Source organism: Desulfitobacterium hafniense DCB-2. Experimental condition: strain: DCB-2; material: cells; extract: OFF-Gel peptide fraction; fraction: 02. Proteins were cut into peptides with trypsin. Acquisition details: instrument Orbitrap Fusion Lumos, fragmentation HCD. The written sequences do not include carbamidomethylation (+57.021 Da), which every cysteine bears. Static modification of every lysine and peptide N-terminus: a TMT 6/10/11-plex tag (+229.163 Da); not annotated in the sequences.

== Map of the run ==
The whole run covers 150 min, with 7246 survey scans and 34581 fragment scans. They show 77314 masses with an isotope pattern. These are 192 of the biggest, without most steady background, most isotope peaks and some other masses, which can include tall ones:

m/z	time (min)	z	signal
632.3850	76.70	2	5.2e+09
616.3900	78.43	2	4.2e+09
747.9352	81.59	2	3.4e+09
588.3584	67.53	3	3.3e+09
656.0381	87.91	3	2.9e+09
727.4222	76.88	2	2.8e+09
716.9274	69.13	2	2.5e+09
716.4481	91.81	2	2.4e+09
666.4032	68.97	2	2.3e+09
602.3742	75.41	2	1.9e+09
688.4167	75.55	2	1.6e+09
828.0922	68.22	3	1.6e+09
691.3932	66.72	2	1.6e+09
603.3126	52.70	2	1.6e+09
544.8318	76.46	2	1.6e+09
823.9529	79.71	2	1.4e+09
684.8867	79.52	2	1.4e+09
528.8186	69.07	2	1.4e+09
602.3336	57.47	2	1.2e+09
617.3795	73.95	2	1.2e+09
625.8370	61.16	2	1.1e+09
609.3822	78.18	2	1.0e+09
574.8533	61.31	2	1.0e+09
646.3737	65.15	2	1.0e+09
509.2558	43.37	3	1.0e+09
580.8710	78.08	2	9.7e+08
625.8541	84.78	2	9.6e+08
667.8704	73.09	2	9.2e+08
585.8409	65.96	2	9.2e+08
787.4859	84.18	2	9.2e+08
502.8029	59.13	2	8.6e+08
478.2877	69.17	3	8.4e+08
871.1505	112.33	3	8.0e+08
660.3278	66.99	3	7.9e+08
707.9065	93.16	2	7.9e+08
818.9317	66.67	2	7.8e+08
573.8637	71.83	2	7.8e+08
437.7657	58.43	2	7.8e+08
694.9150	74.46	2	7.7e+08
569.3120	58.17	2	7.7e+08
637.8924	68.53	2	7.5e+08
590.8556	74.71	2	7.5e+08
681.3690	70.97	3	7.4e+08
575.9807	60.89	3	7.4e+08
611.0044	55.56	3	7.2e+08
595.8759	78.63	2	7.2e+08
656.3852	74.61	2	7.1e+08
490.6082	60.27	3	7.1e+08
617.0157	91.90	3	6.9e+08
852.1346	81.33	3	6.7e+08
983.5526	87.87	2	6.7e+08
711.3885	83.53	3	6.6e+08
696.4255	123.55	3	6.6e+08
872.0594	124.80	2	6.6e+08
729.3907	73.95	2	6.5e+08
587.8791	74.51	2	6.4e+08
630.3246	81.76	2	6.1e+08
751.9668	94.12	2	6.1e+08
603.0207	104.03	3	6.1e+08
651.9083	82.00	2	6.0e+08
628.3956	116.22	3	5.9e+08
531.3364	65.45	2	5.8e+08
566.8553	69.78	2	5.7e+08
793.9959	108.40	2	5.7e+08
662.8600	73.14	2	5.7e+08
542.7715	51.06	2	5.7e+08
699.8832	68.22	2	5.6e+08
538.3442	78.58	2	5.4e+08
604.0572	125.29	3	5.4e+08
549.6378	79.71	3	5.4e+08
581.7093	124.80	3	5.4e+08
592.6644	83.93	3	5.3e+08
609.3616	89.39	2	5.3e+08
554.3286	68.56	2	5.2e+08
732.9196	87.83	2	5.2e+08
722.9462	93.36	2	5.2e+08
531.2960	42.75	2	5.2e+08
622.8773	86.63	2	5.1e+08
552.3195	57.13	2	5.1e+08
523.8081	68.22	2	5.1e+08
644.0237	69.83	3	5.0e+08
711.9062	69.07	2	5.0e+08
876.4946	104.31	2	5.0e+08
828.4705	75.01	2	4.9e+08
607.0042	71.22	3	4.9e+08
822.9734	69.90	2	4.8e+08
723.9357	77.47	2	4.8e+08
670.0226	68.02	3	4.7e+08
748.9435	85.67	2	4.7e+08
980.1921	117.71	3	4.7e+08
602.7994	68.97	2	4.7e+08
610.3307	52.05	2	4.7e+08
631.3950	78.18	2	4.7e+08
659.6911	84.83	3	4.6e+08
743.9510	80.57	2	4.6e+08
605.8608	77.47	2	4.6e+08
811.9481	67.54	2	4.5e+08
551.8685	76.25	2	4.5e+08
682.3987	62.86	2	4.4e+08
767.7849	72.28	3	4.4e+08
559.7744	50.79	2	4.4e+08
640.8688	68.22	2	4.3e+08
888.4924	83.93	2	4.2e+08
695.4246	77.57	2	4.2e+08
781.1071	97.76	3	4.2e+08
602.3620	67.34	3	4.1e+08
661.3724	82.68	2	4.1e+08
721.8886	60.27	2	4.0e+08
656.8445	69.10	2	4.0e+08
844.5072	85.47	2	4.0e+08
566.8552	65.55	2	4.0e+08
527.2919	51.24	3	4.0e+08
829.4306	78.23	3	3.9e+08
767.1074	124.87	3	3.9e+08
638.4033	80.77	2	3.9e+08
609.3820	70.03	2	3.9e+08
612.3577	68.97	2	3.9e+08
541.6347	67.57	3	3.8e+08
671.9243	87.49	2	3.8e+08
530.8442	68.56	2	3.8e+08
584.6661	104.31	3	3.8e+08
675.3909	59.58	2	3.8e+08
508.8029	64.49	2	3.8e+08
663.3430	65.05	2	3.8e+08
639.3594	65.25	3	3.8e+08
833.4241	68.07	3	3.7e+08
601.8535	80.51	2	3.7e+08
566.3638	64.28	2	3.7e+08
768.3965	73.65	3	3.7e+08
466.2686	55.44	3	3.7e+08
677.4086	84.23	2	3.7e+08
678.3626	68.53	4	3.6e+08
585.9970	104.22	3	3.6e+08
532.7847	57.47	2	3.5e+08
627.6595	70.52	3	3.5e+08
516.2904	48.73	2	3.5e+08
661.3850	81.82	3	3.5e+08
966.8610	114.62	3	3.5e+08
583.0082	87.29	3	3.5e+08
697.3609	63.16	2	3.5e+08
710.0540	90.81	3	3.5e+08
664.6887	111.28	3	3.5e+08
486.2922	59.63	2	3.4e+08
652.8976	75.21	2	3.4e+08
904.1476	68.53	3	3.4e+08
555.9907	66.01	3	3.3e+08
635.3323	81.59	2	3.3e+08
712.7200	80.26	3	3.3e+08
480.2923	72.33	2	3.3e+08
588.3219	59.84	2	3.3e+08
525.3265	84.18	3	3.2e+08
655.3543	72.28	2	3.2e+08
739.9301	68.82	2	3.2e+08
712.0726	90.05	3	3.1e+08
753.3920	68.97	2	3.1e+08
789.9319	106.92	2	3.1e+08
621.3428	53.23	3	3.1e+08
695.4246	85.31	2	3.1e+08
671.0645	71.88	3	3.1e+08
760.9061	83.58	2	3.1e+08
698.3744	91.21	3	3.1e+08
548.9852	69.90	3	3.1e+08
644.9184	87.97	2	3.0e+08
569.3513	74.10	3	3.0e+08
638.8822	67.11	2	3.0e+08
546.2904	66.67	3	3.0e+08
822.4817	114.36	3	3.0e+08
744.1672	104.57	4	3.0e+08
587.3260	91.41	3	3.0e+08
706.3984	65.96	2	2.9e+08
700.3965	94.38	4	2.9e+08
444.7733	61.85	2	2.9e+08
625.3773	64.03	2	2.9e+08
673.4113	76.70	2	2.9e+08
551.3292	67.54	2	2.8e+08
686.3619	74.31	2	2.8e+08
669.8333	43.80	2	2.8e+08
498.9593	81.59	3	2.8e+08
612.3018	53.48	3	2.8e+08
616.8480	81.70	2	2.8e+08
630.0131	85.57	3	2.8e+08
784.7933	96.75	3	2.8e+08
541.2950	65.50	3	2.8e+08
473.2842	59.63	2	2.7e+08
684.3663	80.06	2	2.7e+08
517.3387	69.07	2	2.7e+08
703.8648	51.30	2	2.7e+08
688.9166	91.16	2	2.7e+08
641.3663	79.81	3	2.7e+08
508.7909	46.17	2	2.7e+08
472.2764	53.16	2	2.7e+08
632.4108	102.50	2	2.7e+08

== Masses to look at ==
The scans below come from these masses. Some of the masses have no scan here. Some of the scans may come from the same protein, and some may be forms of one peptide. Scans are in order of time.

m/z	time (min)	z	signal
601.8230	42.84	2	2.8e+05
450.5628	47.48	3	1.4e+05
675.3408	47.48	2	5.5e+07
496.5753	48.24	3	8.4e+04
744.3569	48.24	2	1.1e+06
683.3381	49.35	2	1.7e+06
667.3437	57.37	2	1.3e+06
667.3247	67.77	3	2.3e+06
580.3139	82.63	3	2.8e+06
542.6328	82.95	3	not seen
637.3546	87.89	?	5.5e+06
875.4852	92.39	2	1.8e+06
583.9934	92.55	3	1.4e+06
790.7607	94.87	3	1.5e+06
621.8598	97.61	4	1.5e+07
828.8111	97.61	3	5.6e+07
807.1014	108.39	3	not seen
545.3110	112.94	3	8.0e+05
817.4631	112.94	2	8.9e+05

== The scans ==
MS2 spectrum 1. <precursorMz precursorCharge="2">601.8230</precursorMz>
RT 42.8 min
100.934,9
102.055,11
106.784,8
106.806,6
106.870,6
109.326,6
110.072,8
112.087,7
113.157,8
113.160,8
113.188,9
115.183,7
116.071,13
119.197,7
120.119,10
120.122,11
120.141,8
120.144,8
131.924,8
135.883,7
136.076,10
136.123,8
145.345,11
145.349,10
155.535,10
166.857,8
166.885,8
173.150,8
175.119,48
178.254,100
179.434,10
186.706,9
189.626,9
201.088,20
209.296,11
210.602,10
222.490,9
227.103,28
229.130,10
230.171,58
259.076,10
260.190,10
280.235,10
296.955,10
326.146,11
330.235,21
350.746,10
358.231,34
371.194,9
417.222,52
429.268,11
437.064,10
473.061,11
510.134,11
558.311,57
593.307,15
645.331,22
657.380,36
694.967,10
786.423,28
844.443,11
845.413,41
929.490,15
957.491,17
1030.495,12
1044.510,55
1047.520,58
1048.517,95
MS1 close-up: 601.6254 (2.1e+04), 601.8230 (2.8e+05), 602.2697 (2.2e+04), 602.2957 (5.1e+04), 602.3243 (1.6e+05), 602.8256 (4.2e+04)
Best candidate: QAEVEGNAR (99%)
Peak annotations: 102.055 (imm(E)), 112.087 (imm(R-NH3)), 175.119 (y1), 229.130 (y2-NH3), 230.171 (tag ion), 330.235 (a1), 358.231 (b1), 417.222 (y4), 429.268 (b2), 558.311 (b3), 593.307 (parent-NH3++), 645.331 (y6), 657.380 (b4), 786.423 (b5), 845.413 (y8), 929.490 (a7), 957.491 (b7)

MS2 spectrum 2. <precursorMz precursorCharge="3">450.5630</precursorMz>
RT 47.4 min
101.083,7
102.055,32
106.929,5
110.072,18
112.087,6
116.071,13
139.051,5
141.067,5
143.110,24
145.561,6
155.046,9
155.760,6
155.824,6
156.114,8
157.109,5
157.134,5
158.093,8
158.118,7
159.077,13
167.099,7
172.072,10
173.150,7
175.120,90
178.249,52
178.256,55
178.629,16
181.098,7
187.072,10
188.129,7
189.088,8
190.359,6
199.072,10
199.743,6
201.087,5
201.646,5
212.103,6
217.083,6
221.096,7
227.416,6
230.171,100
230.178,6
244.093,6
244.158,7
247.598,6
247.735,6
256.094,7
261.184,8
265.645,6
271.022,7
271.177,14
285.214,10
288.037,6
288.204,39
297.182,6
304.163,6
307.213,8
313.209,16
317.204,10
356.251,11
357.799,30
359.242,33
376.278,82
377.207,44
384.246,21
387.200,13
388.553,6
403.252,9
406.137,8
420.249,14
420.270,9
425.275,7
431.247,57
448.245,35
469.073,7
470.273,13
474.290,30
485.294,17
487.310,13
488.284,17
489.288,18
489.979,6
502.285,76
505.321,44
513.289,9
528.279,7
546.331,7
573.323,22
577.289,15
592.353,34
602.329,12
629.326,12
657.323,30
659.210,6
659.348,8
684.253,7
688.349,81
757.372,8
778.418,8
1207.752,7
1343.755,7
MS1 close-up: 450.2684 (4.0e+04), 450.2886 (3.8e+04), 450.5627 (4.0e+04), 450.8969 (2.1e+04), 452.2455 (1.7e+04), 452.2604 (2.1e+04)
Best candidate: M[Oxidation]AENGNEALR (99%)
Peak annotations: 102.055 (imm(E)), 112.087 (imm(R-NH3)), 157.109 (y1-H2O), 158.093 (y1-NH3), 175.120 (y1), 230.171 (tag ion), 271.177 (y2-NH3), 288.204 (y2), 359.242 (y3), 377.207 (b1), 384.246 (b2-CH4SO), 387.200 (y7++), 420.249 (a2), 448.245 (b2), 470.273 (y4-H2O), 488.284 (y4), 513.289 (b3-CH4SO), 577.289 (b3), 602.329 (y5), 659.348 (y6)

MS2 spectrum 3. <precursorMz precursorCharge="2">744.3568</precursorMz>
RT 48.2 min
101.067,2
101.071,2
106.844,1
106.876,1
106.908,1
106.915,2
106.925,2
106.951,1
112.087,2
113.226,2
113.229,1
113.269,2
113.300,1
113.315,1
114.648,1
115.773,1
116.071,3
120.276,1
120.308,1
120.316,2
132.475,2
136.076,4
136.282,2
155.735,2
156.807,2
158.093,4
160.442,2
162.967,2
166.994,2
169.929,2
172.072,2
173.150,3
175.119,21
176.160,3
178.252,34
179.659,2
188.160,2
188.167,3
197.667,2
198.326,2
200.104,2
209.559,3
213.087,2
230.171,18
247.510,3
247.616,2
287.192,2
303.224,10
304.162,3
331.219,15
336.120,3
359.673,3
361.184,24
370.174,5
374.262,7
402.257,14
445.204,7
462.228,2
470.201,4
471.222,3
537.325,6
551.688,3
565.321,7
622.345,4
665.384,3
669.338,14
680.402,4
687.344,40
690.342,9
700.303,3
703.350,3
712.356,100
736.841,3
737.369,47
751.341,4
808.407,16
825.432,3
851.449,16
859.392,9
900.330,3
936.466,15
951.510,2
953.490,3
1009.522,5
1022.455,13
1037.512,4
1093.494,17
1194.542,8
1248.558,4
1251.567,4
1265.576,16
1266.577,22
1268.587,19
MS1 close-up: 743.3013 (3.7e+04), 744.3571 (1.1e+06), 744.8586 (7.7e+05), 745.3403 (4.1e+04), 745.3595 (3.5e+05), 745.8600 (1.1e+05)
Best candidate: TAYGDAQTM[Oxidation]ER (99%)
Peak annotations: 101.071 (imm(Q)), 112.087 (imm(R-NH3)), 136.076 (imm(Y)), 158.093 (y1-NH3), 175.119 (y1), 230.171 (tag ion), 303.224 (a1), 304.162 (y2), 331.219 (b1), 336.120 (internal-YGD), 374.262 (a2), 402.257 (b2), 537.325 (a3), 565.321 (b3), 622.345 (b4), 687.344 (y6-CH4SO), 712.356 (parent-CH4SO++), 737.369 (b5), 751.341 (y6), 808.407 (b6), 859.392 (y8-CH4SO), 936.466 (b7), 1009.522 (a8), 1022.455 (y9-CH4SO), 1037.512 (b8), 1093.494 (y10-CH4SO)

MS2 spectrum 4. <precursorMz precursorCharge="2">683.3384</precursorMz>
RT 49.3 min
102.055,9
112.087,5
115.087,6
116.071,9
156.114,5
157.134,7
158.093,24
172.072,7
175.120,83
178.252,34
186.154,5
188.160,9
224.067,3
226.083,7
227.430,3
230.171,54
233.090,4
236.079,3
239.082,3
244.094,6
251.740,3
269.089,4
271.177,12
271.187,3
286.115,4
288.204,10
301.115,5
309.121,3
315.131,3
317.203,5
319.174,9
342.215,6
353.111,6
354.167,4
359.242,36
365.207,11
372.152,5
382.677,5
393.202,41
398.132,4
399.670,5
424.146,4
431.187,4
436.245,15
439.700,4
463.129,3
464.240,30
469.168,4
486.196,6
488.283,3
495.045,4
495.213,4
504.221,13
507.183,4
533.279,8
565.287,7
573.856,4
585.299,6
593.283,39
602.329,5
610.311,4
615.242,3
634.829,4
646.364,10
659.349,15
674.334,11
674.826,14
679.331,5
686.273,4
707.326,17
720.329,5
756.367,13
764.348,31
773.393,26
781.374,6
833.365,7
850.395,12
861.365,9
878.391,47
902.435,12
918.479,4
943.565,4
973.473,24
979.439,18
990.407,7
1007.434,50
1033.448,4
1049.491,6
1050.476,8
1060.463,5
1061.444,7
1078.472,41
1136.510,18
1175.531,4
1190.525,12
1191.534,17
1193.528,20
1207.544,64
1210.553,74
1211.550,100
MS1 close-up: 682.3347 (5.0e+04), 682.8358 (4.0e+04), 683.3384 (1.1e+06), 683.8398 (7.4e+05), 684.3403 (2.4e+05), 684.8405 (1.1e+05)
Relative to scan 2, the neutral mass is about 16.00 Da heavier. The peaks in common include scan 2's y1, y2, y3, y4, y5 and y6. Moved by the same mass: scan 2's b1 to 393.202, b2 to 464.240, b3 to 593.283.
Best candidate: M[Dioxidation]AENGNEALR (90%)
Peak annotations: 102.055 (imm(E)), 112.087 (imm(R-NH3)), 158.093 (y1-NH3), 172.072 (internal-NG), 175.120 (y1), 226.083 (internal-EN-H2O), 230.171 (tag ion), 244.094 (internal-EN), 271.177 (y2-NH3), 286.115 (internal-NGN), 288.204 (y2), 301.115 (internal-ENG), 315.131 (internal-AEN), 342.215 (y3-NH3), 359.242 (y3), 365.207 (a1), 372.152 (internal-AENG), 393.202 (b1), 436.245 (a2), 464.240 (b2), 488.283 (y4), 565.287 (a3), 585.299 (y5-NH3), 593.283 (b3), 602.329 (y5), 659.349 (y6), 674.334 (parent-H2O++), 674.826 (parent-NH3++), 679.331 (a4), 707.326 (b4), 756.367 (y7-NH3), 764.348 (b5), 773.393 (y7), 850.395 (a6), 861.365 (b6-NH3), 878.391 (b6), 902.435 (y8), 973.473 (y9), 979.439 (a7), 990.407 (b7-NH3), 1007.434 (b7), 1050.476 (a8), 1060.463 (b8-H2O), 1061.444 (b8-NH3), 1078.472 (b8)

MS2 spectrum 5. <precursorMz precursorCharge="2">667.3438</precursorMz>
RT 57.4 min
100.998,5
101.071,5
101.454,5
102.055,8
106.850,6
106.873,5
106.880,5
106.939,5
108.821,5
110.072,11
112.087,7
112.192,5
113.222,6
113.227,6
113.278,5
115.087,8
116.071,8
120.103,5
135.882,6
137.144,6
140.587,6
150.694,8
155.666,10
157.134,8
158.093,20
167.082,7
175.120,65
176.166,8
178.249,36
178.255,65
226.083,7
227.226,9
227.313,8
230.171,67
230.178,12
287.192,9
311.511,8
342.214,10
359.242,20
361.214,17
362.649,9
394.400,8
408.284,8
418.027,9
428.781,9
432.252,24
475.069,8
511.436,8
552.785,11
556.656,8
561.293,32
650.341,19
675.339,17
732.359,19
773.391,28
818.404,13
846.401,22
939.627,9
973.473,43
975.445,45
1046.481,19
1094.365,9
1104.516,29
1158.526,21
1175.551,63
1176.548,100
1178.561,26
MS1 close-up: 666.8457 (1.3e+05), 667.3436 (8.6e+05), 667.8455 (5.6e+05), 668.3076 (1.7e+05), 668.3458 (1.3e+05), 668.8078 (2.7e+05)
Against scan 2, the neutral mass is about 15.99 Da lighter. Shared peaks include that scan's y1 and y3. Moved by the same mass: scan 2's b1 to 361.214, b2 to 432.252, b3 to 561.293.
Best candidate: MAENGNEALR (99%)
Peak annotations: 102.055 (imm(E)), 112.087 (imm(R-NH3)), 158.093 (y1-NH3), 175.120 (y1), 230.171 (tag ion), 342.214 (y3-NH3), 359.242 (y3), 361.214 (b1), 432.252 (b2), 561.293 (b3), 675.339 (b4), 732.359 (b5), 773.391 (y7), 818.404 (a6), 846.401 (b6), 973.473 (y9), 975.445 (b7), 1046.481 (b8)

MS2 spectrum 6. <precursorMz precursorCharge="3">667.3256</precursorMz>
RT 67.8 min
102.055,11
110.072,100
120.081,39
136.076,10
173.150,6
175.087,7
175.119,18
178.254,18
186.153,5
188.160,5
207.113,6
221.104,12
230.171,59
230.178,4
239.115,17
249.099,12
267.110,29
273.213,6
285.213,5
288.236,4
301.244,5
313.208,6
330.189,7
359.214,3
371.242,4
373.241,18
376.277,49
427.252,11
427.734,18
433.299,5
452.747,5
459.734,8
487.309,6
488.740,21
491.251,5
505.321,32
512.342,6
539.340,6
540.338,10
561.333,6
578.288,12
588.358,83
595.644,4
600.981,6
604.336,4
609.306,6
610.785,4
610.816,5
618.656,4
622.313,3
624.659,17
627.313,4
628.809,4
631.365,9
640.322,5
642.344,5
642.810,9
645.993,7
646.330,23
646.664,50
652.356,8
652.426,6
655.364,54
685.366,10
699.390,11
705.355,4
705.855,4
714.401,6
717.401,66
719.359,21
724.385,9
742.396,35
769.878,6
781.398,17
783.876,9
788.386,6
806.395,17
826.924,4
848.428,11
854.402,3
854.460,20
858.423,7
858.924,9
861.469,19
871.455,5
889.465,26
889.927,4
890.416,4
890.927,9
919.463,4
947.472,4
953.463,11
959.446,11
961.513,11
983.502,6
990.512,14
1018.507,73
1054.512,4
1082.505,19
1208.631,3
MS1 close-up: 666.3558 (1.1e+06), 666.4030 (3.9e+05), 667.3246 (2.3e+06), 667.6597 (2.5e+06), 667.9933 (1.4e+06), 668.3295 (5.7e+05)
Best candidate: M[Oxidation]NLDSFEHEM[Oxidation]EK (99%)
Peak annotations: 102.055 (imm(E)), 110.072 (imm(H)), 120.081 (imm(F)), 230.171 (tag ion), 376.277 (y1), 427.252 (b2-CH4SO), 427.734 (y5-CH4SO++), 459.734 (y5++), 487.309 (y2-H2O), 491.251 (b2), 505.321 (y2), 540.338 (b3-CH4SO), 588.358 (y3-CH4SO), 604.336 (b3), 645.993 (parent-CH4SO+++), 652.356 (y3), 655.364 (b4-CH4SO), 717.401 (y4-CH4SO), 719.359 (b4), 742.396 (b5-CH4SO), 781.398 (y4), 788.386 (b5-H2O), 806.395 (b5), 854.460 (y5-CH4SO), 889.465 (b6-CH4SO), 953.463 (b6), 983.502 (y6-CH4SO), 1018.507 (b7-CH4SO), 1054.512 (a7), 1082.505 (b7)

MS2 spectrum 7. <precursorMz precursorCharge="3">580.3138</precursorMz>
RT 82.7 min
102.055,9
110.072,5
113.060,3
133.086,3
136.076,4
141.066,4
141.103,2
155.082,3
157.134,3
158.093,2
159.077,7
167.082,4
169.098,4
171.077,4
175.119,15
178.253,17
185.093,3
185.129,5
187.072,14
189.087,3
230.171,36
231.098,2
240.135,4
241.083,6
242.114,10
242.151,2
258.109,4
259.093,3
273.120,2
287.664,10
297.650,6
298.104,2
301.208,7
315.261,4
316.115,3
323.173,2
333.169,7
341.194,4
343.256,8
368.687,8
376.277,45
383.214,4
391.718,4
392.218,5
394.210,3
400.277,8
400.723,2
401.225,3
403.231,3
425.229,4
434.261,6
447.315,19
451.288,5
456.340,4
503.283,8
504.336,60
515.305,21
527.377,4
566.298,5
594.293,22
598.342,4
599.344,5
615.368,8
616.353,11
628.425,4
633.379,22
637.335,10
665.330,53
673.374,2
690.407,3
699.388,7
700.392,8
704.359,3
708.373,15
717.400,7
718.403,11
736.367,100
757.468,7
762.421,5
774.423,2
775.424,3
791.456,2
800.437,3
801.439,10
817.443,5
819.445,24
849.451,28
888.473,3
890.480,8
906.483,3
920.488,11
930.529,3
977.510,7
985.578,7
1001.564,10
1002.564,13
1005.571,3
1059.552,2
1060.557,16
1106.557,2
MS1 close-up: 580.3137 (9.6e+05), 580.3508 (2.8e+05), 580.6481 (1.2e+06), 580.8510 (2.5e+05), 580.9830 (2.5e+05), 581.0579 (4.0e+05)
Best candidate: GFCAALAGEEGAK (99%)
Peak annotations: 102.055 (imm(E)), 157.134 (internal-AL-CO), 159.077 (internal-GE-CO), 185.129 (internal-AL), 187.072 (internal-GE), 230.171 (tag ion), 231.098 (internal-EE-CO), 241.083 (internal-EE-H2O), 242.151 (internal-LAG), 258.109 (internal-AGE), 259.093 (internal-EE), 298.104 (internal-GEE-H2O), 316.115 (internal-GEE), 376.277 (y1), 401.225 (y6-H2O++), 434.261 (b2), 447.315 (y2), 504.336 (y3), 566.298 (a3), 594.293 (b3), 615.368 (y4-H2O), 616.353 (y4-NH3), 633.379 (y4), 637.335 (a4), 665.330 (b4), 708.373 (a5), 736.367 (b5), 762.421 (y5), 801.439 (y6-H2O), 819.445 (y6), 849.451 (b6), 890.480 (y7), 920.488 (b7), 977.510 (b8), 1106.557 (b9)

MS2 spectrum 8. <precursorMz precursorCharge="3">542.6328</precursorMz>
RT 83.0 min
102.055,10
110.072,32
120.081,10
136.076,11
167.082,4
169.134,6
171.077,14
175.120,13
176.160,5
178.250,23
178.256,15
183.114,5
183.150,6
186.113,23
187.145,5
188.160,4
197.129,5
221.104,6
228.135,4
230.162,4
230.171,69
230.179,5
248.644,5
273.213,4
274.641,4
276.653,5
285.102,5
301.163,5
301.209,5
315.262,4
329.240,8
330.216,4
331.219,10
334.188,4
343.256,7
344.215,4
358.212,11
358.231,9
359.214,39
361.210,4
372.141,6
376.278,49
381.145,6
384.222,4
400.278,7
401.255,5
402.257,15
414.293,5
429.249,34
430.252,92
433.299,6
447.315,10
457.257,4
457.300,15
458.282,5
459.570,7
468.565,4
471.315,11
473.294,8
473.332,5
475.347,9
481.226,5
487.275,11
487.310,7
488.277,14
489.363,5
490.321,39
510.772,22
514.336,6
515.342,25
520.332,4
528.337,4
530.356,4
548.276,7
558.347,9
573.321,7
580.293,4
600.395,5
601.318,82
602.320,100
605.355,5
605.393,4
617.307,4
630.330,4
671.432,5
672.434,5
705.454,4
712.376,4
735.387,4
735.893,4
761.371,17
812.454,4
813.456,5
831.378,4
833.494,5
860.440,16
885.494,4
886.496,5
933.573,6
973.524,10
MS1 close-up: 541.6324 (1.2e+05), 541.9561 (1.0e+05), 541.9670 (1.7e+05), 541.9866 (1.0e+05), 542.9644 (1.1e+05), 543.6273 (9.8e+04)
Best candidate: none found

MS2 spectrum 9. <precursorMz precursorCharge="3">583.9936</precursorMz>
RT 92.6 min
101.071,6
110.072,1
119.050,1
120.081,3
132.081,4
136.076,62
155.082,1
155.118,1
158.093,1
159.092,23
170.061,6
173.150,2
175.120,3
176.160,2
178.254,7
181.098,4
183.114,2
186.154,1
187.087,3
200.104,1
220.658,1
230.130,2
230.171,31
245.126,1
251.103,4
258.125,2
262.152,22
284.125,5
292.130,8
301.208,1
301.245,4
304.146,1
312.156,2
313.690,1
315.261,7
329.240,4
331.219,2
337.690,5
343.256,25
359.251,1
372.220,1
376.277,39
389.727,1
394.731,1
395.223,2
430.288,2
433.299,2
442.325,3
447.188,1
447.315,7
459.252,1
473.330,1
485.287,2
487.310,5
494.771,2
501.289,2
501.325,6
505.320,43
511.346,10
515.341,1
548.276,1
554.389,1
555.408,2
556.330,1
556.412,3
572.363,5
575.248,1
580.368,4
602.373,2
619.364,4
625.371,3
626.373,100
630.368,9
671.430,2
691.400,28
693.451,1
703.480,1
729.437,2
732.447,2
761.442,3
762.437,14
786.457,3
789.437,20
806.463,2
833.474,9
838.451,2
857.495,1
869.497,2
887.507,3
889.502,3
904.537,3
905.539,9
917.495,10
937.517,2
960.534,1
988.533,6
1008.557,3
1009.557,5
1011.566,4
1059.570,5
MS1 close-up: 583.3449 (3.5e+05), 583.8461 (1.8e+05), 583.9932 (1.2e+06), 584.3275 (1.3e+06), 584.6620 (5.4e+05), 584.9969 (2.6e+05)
Best candidate: LPADYQAAWEK (99%)
Peak annotations: 101.071 (imm(Q)), 136.076 (imm(Y)), 159.092 (imm(W)), 200.104 (internal-QA), 230.130 (internal-AW-CO), 230.171 (tag ion), 258.125 (internal-AW), 284.125 (internal-PAD), 292.130 (internal-YQ), 315.261 (a1), 337.690 (y3-NH3++), 343.256 (b1), 359.251 (y1-NH3), 376.277 (y1), 447.188 (internal-PADY), 487.310 (y2-H2O), 505.320 (y2), 511.346 (b3), 575.248 (internal-PADYQ), 626.373 (b4), 691.400 (y3), 761.442 (a5), 762.437 (y4), 789.437 (b5), 833.474 (y5), 889.502 (a6), 917.495 (b6), 960.534 (a7), 988.533 (b7), 1059.570 (b8)

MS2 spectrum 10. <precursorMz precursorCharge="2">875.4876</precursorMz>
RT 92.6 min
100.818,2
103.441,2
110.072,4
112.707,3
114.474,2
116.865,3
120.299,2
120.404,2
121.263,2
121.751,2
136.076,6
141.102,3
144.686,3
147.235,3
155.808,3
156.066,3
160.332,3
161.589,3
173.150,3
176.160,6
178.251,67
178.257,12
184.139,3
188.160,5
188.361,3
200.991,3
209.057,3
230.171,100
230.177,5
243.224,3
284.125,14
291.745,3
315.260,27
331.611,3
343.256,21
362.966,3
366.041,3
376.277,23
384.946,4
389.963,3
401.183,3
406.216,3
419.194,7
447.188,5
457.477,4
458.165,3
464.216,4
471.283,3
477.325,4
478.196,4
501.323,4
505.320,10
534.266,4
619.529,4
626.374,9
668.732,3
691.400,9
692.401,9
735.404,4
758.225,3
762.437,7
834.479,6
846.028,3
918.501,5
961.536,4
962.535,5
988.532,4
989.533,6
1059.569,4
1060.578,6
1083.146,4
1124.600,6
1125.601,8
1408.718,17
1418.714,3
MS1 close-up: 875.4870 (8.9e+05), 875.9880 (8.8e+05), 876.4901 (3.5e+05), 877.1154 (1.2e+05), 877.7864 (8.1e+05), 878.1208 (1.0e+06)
Same neutral mass as scan 9, in a different charge state and at about the same time. Shared peaks include scan 9's b1, b4, b7, b8, y1, y2, y3 and y4.
Best candidate: LPADYQAAWEK (99%)
Peak annotations: 136.076 (imm(Y)), 230.171 (tag ion), 284.125 (internal-PAD), 315.260 (a1), 343.256 (b1), 376.277 (y1), 447.188 (internal-PADY), 478.196 (internal-ADYQ), 505.320 (y2), 626.374 (b4), 691.400 (y3), 762.437 (y4), 961.536 (y6), 988.532 (b7), 1059.569 (b8), 1124.600 (y7)

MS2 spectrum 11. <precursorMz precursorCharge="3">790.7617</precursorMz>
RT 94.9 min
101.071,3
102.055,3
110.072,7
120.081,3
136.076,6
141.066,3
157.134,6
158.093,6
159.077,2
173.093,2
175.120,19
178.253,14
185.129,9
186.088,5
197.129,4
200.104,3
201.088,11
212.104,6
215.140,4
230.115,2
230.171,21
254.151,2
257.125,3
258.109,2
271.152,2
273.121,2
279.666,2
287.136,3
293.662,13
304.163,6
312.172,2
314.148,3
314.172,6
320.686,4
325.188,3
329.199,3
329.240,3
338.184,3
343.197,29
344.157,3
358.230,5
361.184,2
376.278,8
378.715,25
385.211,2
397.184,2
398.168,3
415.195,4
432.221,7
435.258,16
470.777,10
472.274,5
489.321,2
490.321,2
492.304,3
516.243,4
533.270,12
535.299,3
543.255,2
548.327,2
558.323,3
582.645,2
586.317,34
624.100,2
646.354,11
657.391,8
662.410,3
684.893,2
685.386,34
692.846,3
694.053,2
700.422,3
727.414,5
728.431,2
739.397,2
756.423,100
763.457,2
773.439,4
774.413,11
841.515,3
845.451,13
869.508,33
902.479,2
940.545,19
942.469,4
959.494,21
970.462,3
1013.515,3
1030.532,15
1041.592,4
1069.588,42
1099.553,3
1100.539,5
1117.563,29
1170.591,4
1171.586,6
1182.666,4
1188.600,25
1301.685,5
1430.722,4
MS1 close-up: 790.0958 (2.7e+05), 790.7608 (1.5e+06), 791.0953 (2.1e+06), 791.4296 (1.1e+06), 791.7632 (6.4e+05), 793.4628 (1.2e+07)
Best candidate: QNNVALAEIASANAQLTQER (99%)
Peak annotations: 101.071 (imm(Q)), 102.055 (imm(E)), 141.066 (internal-AS-H2O), 157.134 (internal-AL-CO), 158.093 (y1-NH3), 159.077 (internal-AS), 173.093 (internal-AE-CO), 175.120 (y1), 185.129 (internal-AL), 186.088 (internal-AN), 197.129 (internal-LT-H2O), 200.104 (internal-AQ), 201.088 (internal-AE), 212.104 (internal-TQ-H2O), 215.140 (internal-LT), 230.115 (internal-TQ), 230.171 (tag ion), 257.125 (internal-ANA), 258.109 (internal-QE), 273.121 (internal-SAN), 287.136 (y2-NH3), 304.163 (y2), 314.148 (internal-NAQ), 314.172 (internal-LAE), 325.188 (internal-QLT-H2O), 343.197 (internal-QLT), 344.157 (internal-ASAN), 358.230 (b1), 385.211 (internal-ALAE), 415.195 (y3-NH3), 432.221 (y3), 472.274 (b2), 516.243 (y4-NH3), 533.270 (y4), 558.323 (a3), 586.317 (b3), 646.354 (y5), 657.391 (a4), 685.386 (b4), 728.431 (a5), 739.397 (b5-NH3), 756.423 (b5), 774.413 (y6), 841.515 (a6), 845.451 (y7), 869.508 (b6), 940.545 (b7), 942.469 (y8-NH3), 959.494 (y8), 1030.532 (y9), 1041.592 (a8), 1069.588 (b8), 1099.553 (y10-H2O), 1100.539 (y10-NH3), 1117.563 (y10), 1170.591 (y11-H2O), 1182.666 (b9), 1188.600 (y11), 1301.685 (y12), 1430.722 (y13)

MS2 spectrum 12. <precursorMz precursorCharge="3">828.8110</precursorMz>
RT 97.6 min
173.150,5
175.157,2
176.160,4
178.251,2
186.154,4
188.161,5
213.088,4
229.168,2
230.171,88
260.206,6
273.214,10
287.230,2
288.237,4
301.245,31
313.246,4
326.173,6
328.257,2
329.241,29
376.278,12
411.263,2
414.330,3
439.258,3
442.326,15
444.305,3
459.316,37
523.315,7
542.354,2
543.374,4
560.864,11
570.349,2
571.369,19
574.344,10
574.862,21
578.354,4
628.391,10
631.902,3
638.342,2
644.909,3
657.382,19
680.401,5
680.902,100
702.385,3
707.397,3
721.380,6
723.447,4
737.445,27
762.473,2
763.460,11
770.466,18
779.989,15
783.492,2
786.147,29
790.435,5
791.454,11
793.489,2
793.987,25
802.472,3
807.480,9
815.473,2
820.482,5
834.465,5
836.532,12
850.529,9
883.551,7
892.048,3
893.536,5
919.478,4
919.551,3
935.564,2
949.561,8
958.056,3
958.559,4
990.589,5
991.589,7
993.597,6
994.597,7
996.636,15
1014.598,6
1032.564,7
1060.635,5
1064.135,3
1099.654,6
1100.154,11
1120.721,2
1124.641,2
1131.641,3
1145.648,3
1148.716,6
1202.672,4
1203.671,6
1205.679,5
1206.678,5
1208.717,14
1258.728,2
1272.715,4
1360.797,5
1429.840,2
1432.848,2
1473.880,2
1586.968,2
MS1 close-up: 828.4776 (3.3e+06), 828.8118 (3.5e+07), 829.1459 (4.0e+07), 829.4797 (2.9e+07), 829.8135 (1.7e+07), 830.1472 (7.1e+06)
Best candidate: VLEGYKPDLIIM[Oxidation]DM[Oxidation]K (99%)
Peak annotations: 230.171 (tag ion), 301.245 (a1), 326.173 (internal-PDL), 329.241 (b1), 376.278 (y1), 414.330 (a2), 439.258 (internal-PDLI), 442.326 (b2), 459.316 (y2-CH4SO), 523.315 (y2), 543.374 (a3), 570.349 (internal-KPD), 571.369 (b3), 574.344 (y3-CH4SO), 574.862 (b6++), 578.354 (internal-GYK), 628.391 (b4), 638.342 (y3), 680.902 (b8++), 707.397 (internal-EGYK), 721.380 (y4-CH4SO), 737.445 (b9++), 763.460 (a5), 791.454 (b5), 793.987 (b10++), 807.480 (parent-CH4SO+++), 834.465 (y5-CH4SO), 850.529 (b11++), 1060.635 (y7-CH4SO), 1120.721 (a6), 1124.641 (y7), 1148.716 (b6), 1272.715 (y9-CH4SO), 1360.797 (b8), 1473.880 (b9), 1586.968 (b10)

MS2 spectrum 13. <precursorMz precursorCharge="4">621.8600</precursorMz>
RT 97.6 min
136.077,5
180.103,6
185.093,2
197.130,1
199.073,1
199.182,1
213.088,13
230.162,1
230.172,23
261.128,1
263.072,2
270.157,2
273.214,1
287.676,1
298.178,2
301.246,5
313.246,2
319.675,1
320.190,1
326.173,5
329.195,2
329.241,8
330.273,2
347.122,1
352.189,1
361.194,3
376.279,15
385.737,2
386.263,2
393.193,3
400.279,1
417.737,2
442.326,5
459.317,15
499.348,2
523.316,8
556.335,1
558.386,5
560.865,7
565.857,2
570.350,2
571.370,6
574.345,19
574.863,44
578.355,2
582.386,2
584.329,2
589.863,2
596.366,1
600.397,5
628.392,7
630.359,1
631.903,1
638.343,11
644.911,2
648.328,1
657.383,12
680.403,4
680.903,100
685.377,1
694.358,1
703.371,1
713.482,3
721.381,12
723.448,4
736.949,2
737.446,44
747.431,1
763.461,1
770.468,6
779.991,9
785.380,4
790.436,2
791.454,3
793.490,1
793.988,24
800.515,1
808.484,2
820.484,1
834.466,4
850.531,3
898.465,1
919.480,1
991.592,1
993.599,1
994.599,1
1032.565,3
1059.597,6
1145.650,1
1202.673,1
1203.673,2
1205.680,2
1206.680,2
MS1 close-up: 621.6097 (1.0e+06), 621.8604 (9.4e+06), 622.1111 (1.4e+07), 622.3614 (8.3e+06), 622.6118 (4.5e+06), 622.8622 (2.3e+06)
The same neutral mass as scan 12, at another charge and at about the same time. Recurring here: scan 12's b6++, b8++, b9++, b10++, b11++, y1, y2 and y3.
Best candidate: VLEGYKPDLIIM[Oxidation]DM[Oxidation]K (99%)
Peak annotations: 136.077 (imm(Y)), 185.093 (internal-PD-CO), 213.088 (internal-PD), 230.172 (tag ion), 261.128 (internal-IM[Oxidation]), 263.072 (internal-M[Oxidation]D), 287.676 (y3-CH4SO++), 301.246 (a1), 319.675 (y3++), 326.173 (internal-PDL), 329.241 (b1), 361.194 (y4-CH4SO++), 376.279 (y1), 393.193 (y4++), 442.326 (b2), 459.317 (y2-CH4SO), 523.316 (y2), 565.857 (b6-H2O++), 570.350 (internal-KPD), 571.370 (b3), 574.345 (y3-CH4SO), 574.863 (b6++), 578.355 (internal-GYK), 600.397 (a4), 628.392 (b4), 638.343 (y3), 680.903 (b8++), 721.381 (y4-CH4SO), 737.446 (b9++), 763.461 (a5), 785.380 (y4), 791.454 (b5), 793.988 (b10++), 834.466 (y5-CH4SO), 850.531 (b11++), 898.465 (y5)

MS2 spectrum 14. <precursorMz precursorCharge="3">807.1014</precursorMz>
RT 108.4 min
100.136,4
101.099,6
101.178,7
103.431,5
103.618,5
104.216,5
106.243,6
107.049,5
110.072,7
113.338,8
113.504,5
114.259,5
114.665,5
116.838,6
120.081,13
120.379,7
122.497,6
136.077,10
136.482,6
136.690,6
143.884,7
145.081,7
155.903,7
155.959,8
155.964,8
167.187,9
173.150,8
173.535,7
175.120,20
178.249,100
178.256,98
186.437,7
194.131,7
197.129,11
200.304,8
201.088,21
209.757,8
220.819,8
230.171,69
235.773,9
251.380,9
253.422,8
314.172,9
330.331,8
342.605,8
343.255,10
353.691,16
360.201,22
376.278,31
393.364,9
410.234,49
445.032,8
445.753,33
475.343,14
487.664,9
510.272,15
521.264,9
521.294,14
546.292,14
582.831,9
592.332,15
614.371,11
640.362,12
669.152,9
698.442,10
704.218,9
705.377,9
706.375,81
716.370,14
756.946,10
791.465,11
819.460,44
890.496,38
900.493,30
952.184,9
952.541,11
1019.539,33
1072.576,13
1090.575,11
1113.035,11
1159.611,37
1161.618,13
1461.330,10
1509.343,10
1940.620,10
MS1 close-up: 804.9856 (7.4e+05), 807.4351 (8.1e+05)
Best candidate: YQANLAEAAVSTAAIQLDNAR (99%)
Peak annotations: 136.077 (imm(Y)), 175.120 (y1), 230.171 (tag ion), 314.172 (internal-LAE), 360.201 (y3), 521.294 (b2), 592.332 (b3), 706.375 (b4), 716.370 (y6), 791.465 (a5), 819.460 (b5), 890.496 (b6), 900.493 (y8), 1019.539 (b7), 1072.576 (y10), 1090.575 (b8), 1159.611 (y11), 1161.618 (b9)

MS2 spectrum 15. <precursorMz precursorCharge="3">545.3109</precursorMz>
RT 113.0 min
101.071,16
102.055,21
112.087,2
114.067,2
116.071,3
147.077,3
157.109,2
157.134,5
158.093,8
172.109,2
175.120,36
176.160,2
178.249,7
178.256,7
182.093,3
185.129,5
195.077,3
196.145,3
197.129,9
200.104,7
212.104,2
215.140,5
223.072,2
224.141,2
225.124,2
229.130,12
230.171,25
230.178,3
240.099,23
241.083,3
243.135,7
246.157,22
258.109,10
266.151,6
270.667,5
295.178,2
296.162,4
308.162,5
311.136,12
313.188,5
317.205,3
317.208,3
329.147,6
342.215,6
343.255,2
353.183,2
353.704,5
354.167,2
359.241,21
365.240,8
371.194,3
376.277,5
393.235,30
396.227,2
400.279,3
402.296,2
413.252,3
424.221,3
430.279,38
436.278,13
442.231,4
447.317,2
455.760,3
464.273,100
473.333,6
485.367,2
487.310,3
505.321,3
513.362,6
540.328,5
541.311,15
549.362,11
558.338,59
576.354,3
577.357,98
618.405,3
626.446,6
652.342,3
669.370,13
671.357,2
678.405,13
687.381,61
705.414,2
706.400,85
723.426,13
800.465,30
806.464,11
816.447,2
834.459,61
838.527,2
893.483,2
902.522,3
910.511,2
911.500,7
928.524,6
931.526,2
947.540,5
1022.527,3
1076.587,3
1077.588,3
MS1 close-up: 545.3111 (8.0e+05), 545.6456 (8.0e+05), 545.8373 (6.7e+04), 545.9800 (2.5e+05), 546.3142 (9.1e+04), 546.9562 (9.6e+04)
Best candidate: YALEQLEQALAR (99%)
Peak annotations: 101.071 (imm(Q)), 102.055 (imm(E)), 112.087 (imm(R-NH3)), 157.109 (y1-H2O), 157.134 (internal-AL-CO), 158.093 (y1-NH3), 172.109 (internal-QA-CO), 175.120 (y1), 185.129 (internal-AL), 200.104 (internal-QA), 215.140 (internal-LE-CO), 225.124 (internal-LE-H2O), 229.130 (y2-NH3), 230.171 (tag ion), 240.099 (internal-EQ-H2O), 243.135 (internal-LE), 246.157 (y2), 258.109 (internal-EQ), 311.136 (internal-EQA-H2O), 313.188 (internal-QAL), 329.147 (internal-EQA), 342.215 (y3-NH3), 353.183 (internal-LEQ-H2O), 359.241 (y3), 365.240 (a1), 371.194 (internal-LEQ), 393.235 (b1), 413.252 (y4-NH3), 430.279 (y4), 436.278 (a2), 442.231 (internal-ALEQ), 455.760 (y8-H2O++), 464.273 (b2), 541.311 (y5-NH3), 549.362 (a3), 558.338 (y5), 577.357 (b3), 669.370 (y6-H2O), 678.405 (a4), 687.381 (y6), 706.400 (b4), 800.465 (y7), 806.464 (a5), 816.447 (b5-H2O), 834.459 (b5), 910.511 (y8-H2O), 911.500 (y8-NH3), 928.524 (y8), 947.540 (b6), 1076.587 (b7), 1077.588 (b7 iso1)

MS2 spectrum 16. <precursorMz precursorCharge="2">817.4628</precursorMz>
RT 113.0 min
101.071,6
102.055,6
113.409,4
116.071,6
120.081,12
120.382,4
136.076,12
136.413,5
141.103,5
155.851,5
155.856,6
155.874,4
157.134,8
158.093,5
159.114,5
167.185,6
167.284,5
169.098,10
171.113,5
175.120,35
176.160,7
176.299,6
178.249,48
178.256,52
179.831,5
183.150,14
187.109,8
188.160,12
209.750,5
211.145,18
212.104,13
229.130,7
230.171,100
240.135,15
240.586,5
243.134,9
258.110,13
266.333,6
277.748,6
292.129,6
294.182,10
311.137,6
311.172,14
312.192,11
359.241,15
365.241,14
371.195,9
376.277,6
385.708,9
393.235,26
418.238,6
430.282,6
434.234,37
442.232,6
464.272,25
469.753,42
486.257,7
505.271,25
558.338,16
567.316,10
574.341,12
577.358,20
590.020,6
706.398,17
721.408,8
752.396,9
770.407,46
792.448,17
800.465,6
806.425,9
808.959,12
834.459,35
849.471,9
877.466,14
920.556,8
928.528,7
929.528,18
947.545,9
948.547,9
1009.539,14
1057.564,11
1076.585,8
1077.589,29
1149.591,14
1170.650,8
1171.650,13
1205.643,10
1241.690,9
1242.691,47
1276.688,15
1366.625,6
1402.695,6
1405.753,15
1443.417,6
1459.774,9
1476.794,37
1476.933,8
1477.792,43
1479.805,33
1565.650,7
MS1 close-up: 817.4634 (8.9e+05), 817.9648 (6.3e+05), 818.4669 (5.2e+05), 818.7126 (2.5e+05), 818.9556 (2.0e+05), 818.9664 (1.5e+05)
Same neutral mass as scan 15, in a different charge state and at about the same time. Recurring here: scan 15's b6, b7, y1, y3, y4, y5, y7 and y8.
Best candidate: YALEQLEQALAR (99%)
Peak annotations: 101.071 (imm(Q)), 102.055 (imm(E)), 136.076 (imm(Y)), 158.093 (y1-NH3), 175.120 (y1), 229.130 (y2-NH3), 230.171 (tag ion), 359.241 (y3), 365.241 (a1), 371.195 (internal-LEQ), 393.235 (b1), 430.282 (y4), 442.232 (internal-ALEQ), 464.272 (b2), 558.338 (y5), 577.358 (b3), 706.398 (b4), 800.465 (y7), 834.459 (b5), 928.528 (y8), 929.528 (b6-H2O), 947.545 (b6), 948.547 (b6 iso1), 1057.564 (y9), 1076.585 (b7), 1170.650 (y10), 1241.690 (y11)

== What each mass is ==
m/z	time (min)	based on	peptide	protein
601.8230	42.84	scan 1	QAEVEGNAR	Zinc finger SWIM domain protein (B8FRC7)
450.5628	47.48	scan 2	M[Oxidation]AENGNEALR	Stage 0 sporulation protein A homolog (B8FZ84)
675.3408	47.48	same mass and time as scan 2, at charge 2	M[Oxidation]AENGNEALR	Stage 0 sporulation protein A homolog (B8FZ84)
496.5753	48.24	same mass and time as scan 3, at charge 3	TAYGDAQTM[Oxidation]ER	Stage 0 sporulation protein A homolog (B8FZ84)
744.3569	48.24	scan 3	TAYGDAQTM[Oxidation]ER	Stage 0 sporulation protein A homolog (B8FZ84)
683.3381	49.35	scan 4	M[Dioxidation]AENGNEALR	Stage 0 sporulation protein A homolog (B8FZ84)
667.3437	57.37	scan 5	MAENGNEALR	Stage 0 sporulation protein A homolog (B8FZ84)
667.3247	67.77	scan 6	M[Oxidation]NLDSFEHEM[Oxidation]EK	Zinc finger SWIM domain protein (B8FRC7)
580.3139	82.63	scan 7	GFCAALAGEEGAK	DNA-binding ferritin-like protein (Dps family) (B8FPR3)
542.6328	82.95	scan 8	unassigned	-
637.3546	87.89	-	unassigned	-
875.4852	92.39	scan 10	LPADYQAAWEK	DNA-binding ferritin-like protein (Dps family) (B8FPR3)
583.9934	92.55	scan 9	LPADYQAAWEK	DNA-binding ferritin-like protein (Dps family) (B8FPR3)
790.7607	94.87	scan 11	QNNVALAEIASANAQLTQER	Secretion protein HlyD family protein (B8FS13)
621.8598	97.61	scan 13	VLEGYKPDLIIM[Oxidation]DM[Oxidation]K	Stage 0 sporulation protein A homolog (B8FZ84)
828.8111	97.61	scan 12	VLEGYKPDLIIM[Oxidation]DM[Oxidation]K	Stage 0 sporulation protein A homolog (B8FZ84)
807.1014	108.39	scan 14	YQANLAEAAVSTAAIQLDNAR	Secretion protein HlyD family protein (B8FS13)
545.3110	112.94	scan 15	YALEQLEQALAR	Secretion protein HlyD family protein (B8FS13)
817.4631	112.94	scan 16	YALEQLEQALAR	Secretion protein HlyD family protein (B8FS13)

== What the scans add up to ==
- Scans 1 and 6: 2 peptides of Zinc finger SWIM domain protein (Dhaf_2005, B8FRC7). These scans cover residues 1-12 and 39-47 of its 566 residues.
- Scans 2, 3, 4, 5, 12 and 13: 3 peptides of Stage 0 sporulation protein A homolog (Dhaf_4841, B8FZ84). These scans cover residues 30-54 and 80-90 of its 118 residues.
- Scans 7, 9 and 10: 2 peptides of DNA-binding ferritin-like protein (Dps family) (Dhaf_1681, B8FPR3). These scans cover residues 26-36 and 83-95 of its 115 residues.
- Scans 11, 14, 15 and 16: 3 peptides of Secretion protein HlyD family protein (Dhaf_2115, B8FS13). These scans cover residues 79-90, 111-130 and 157-177 of its 334 residues.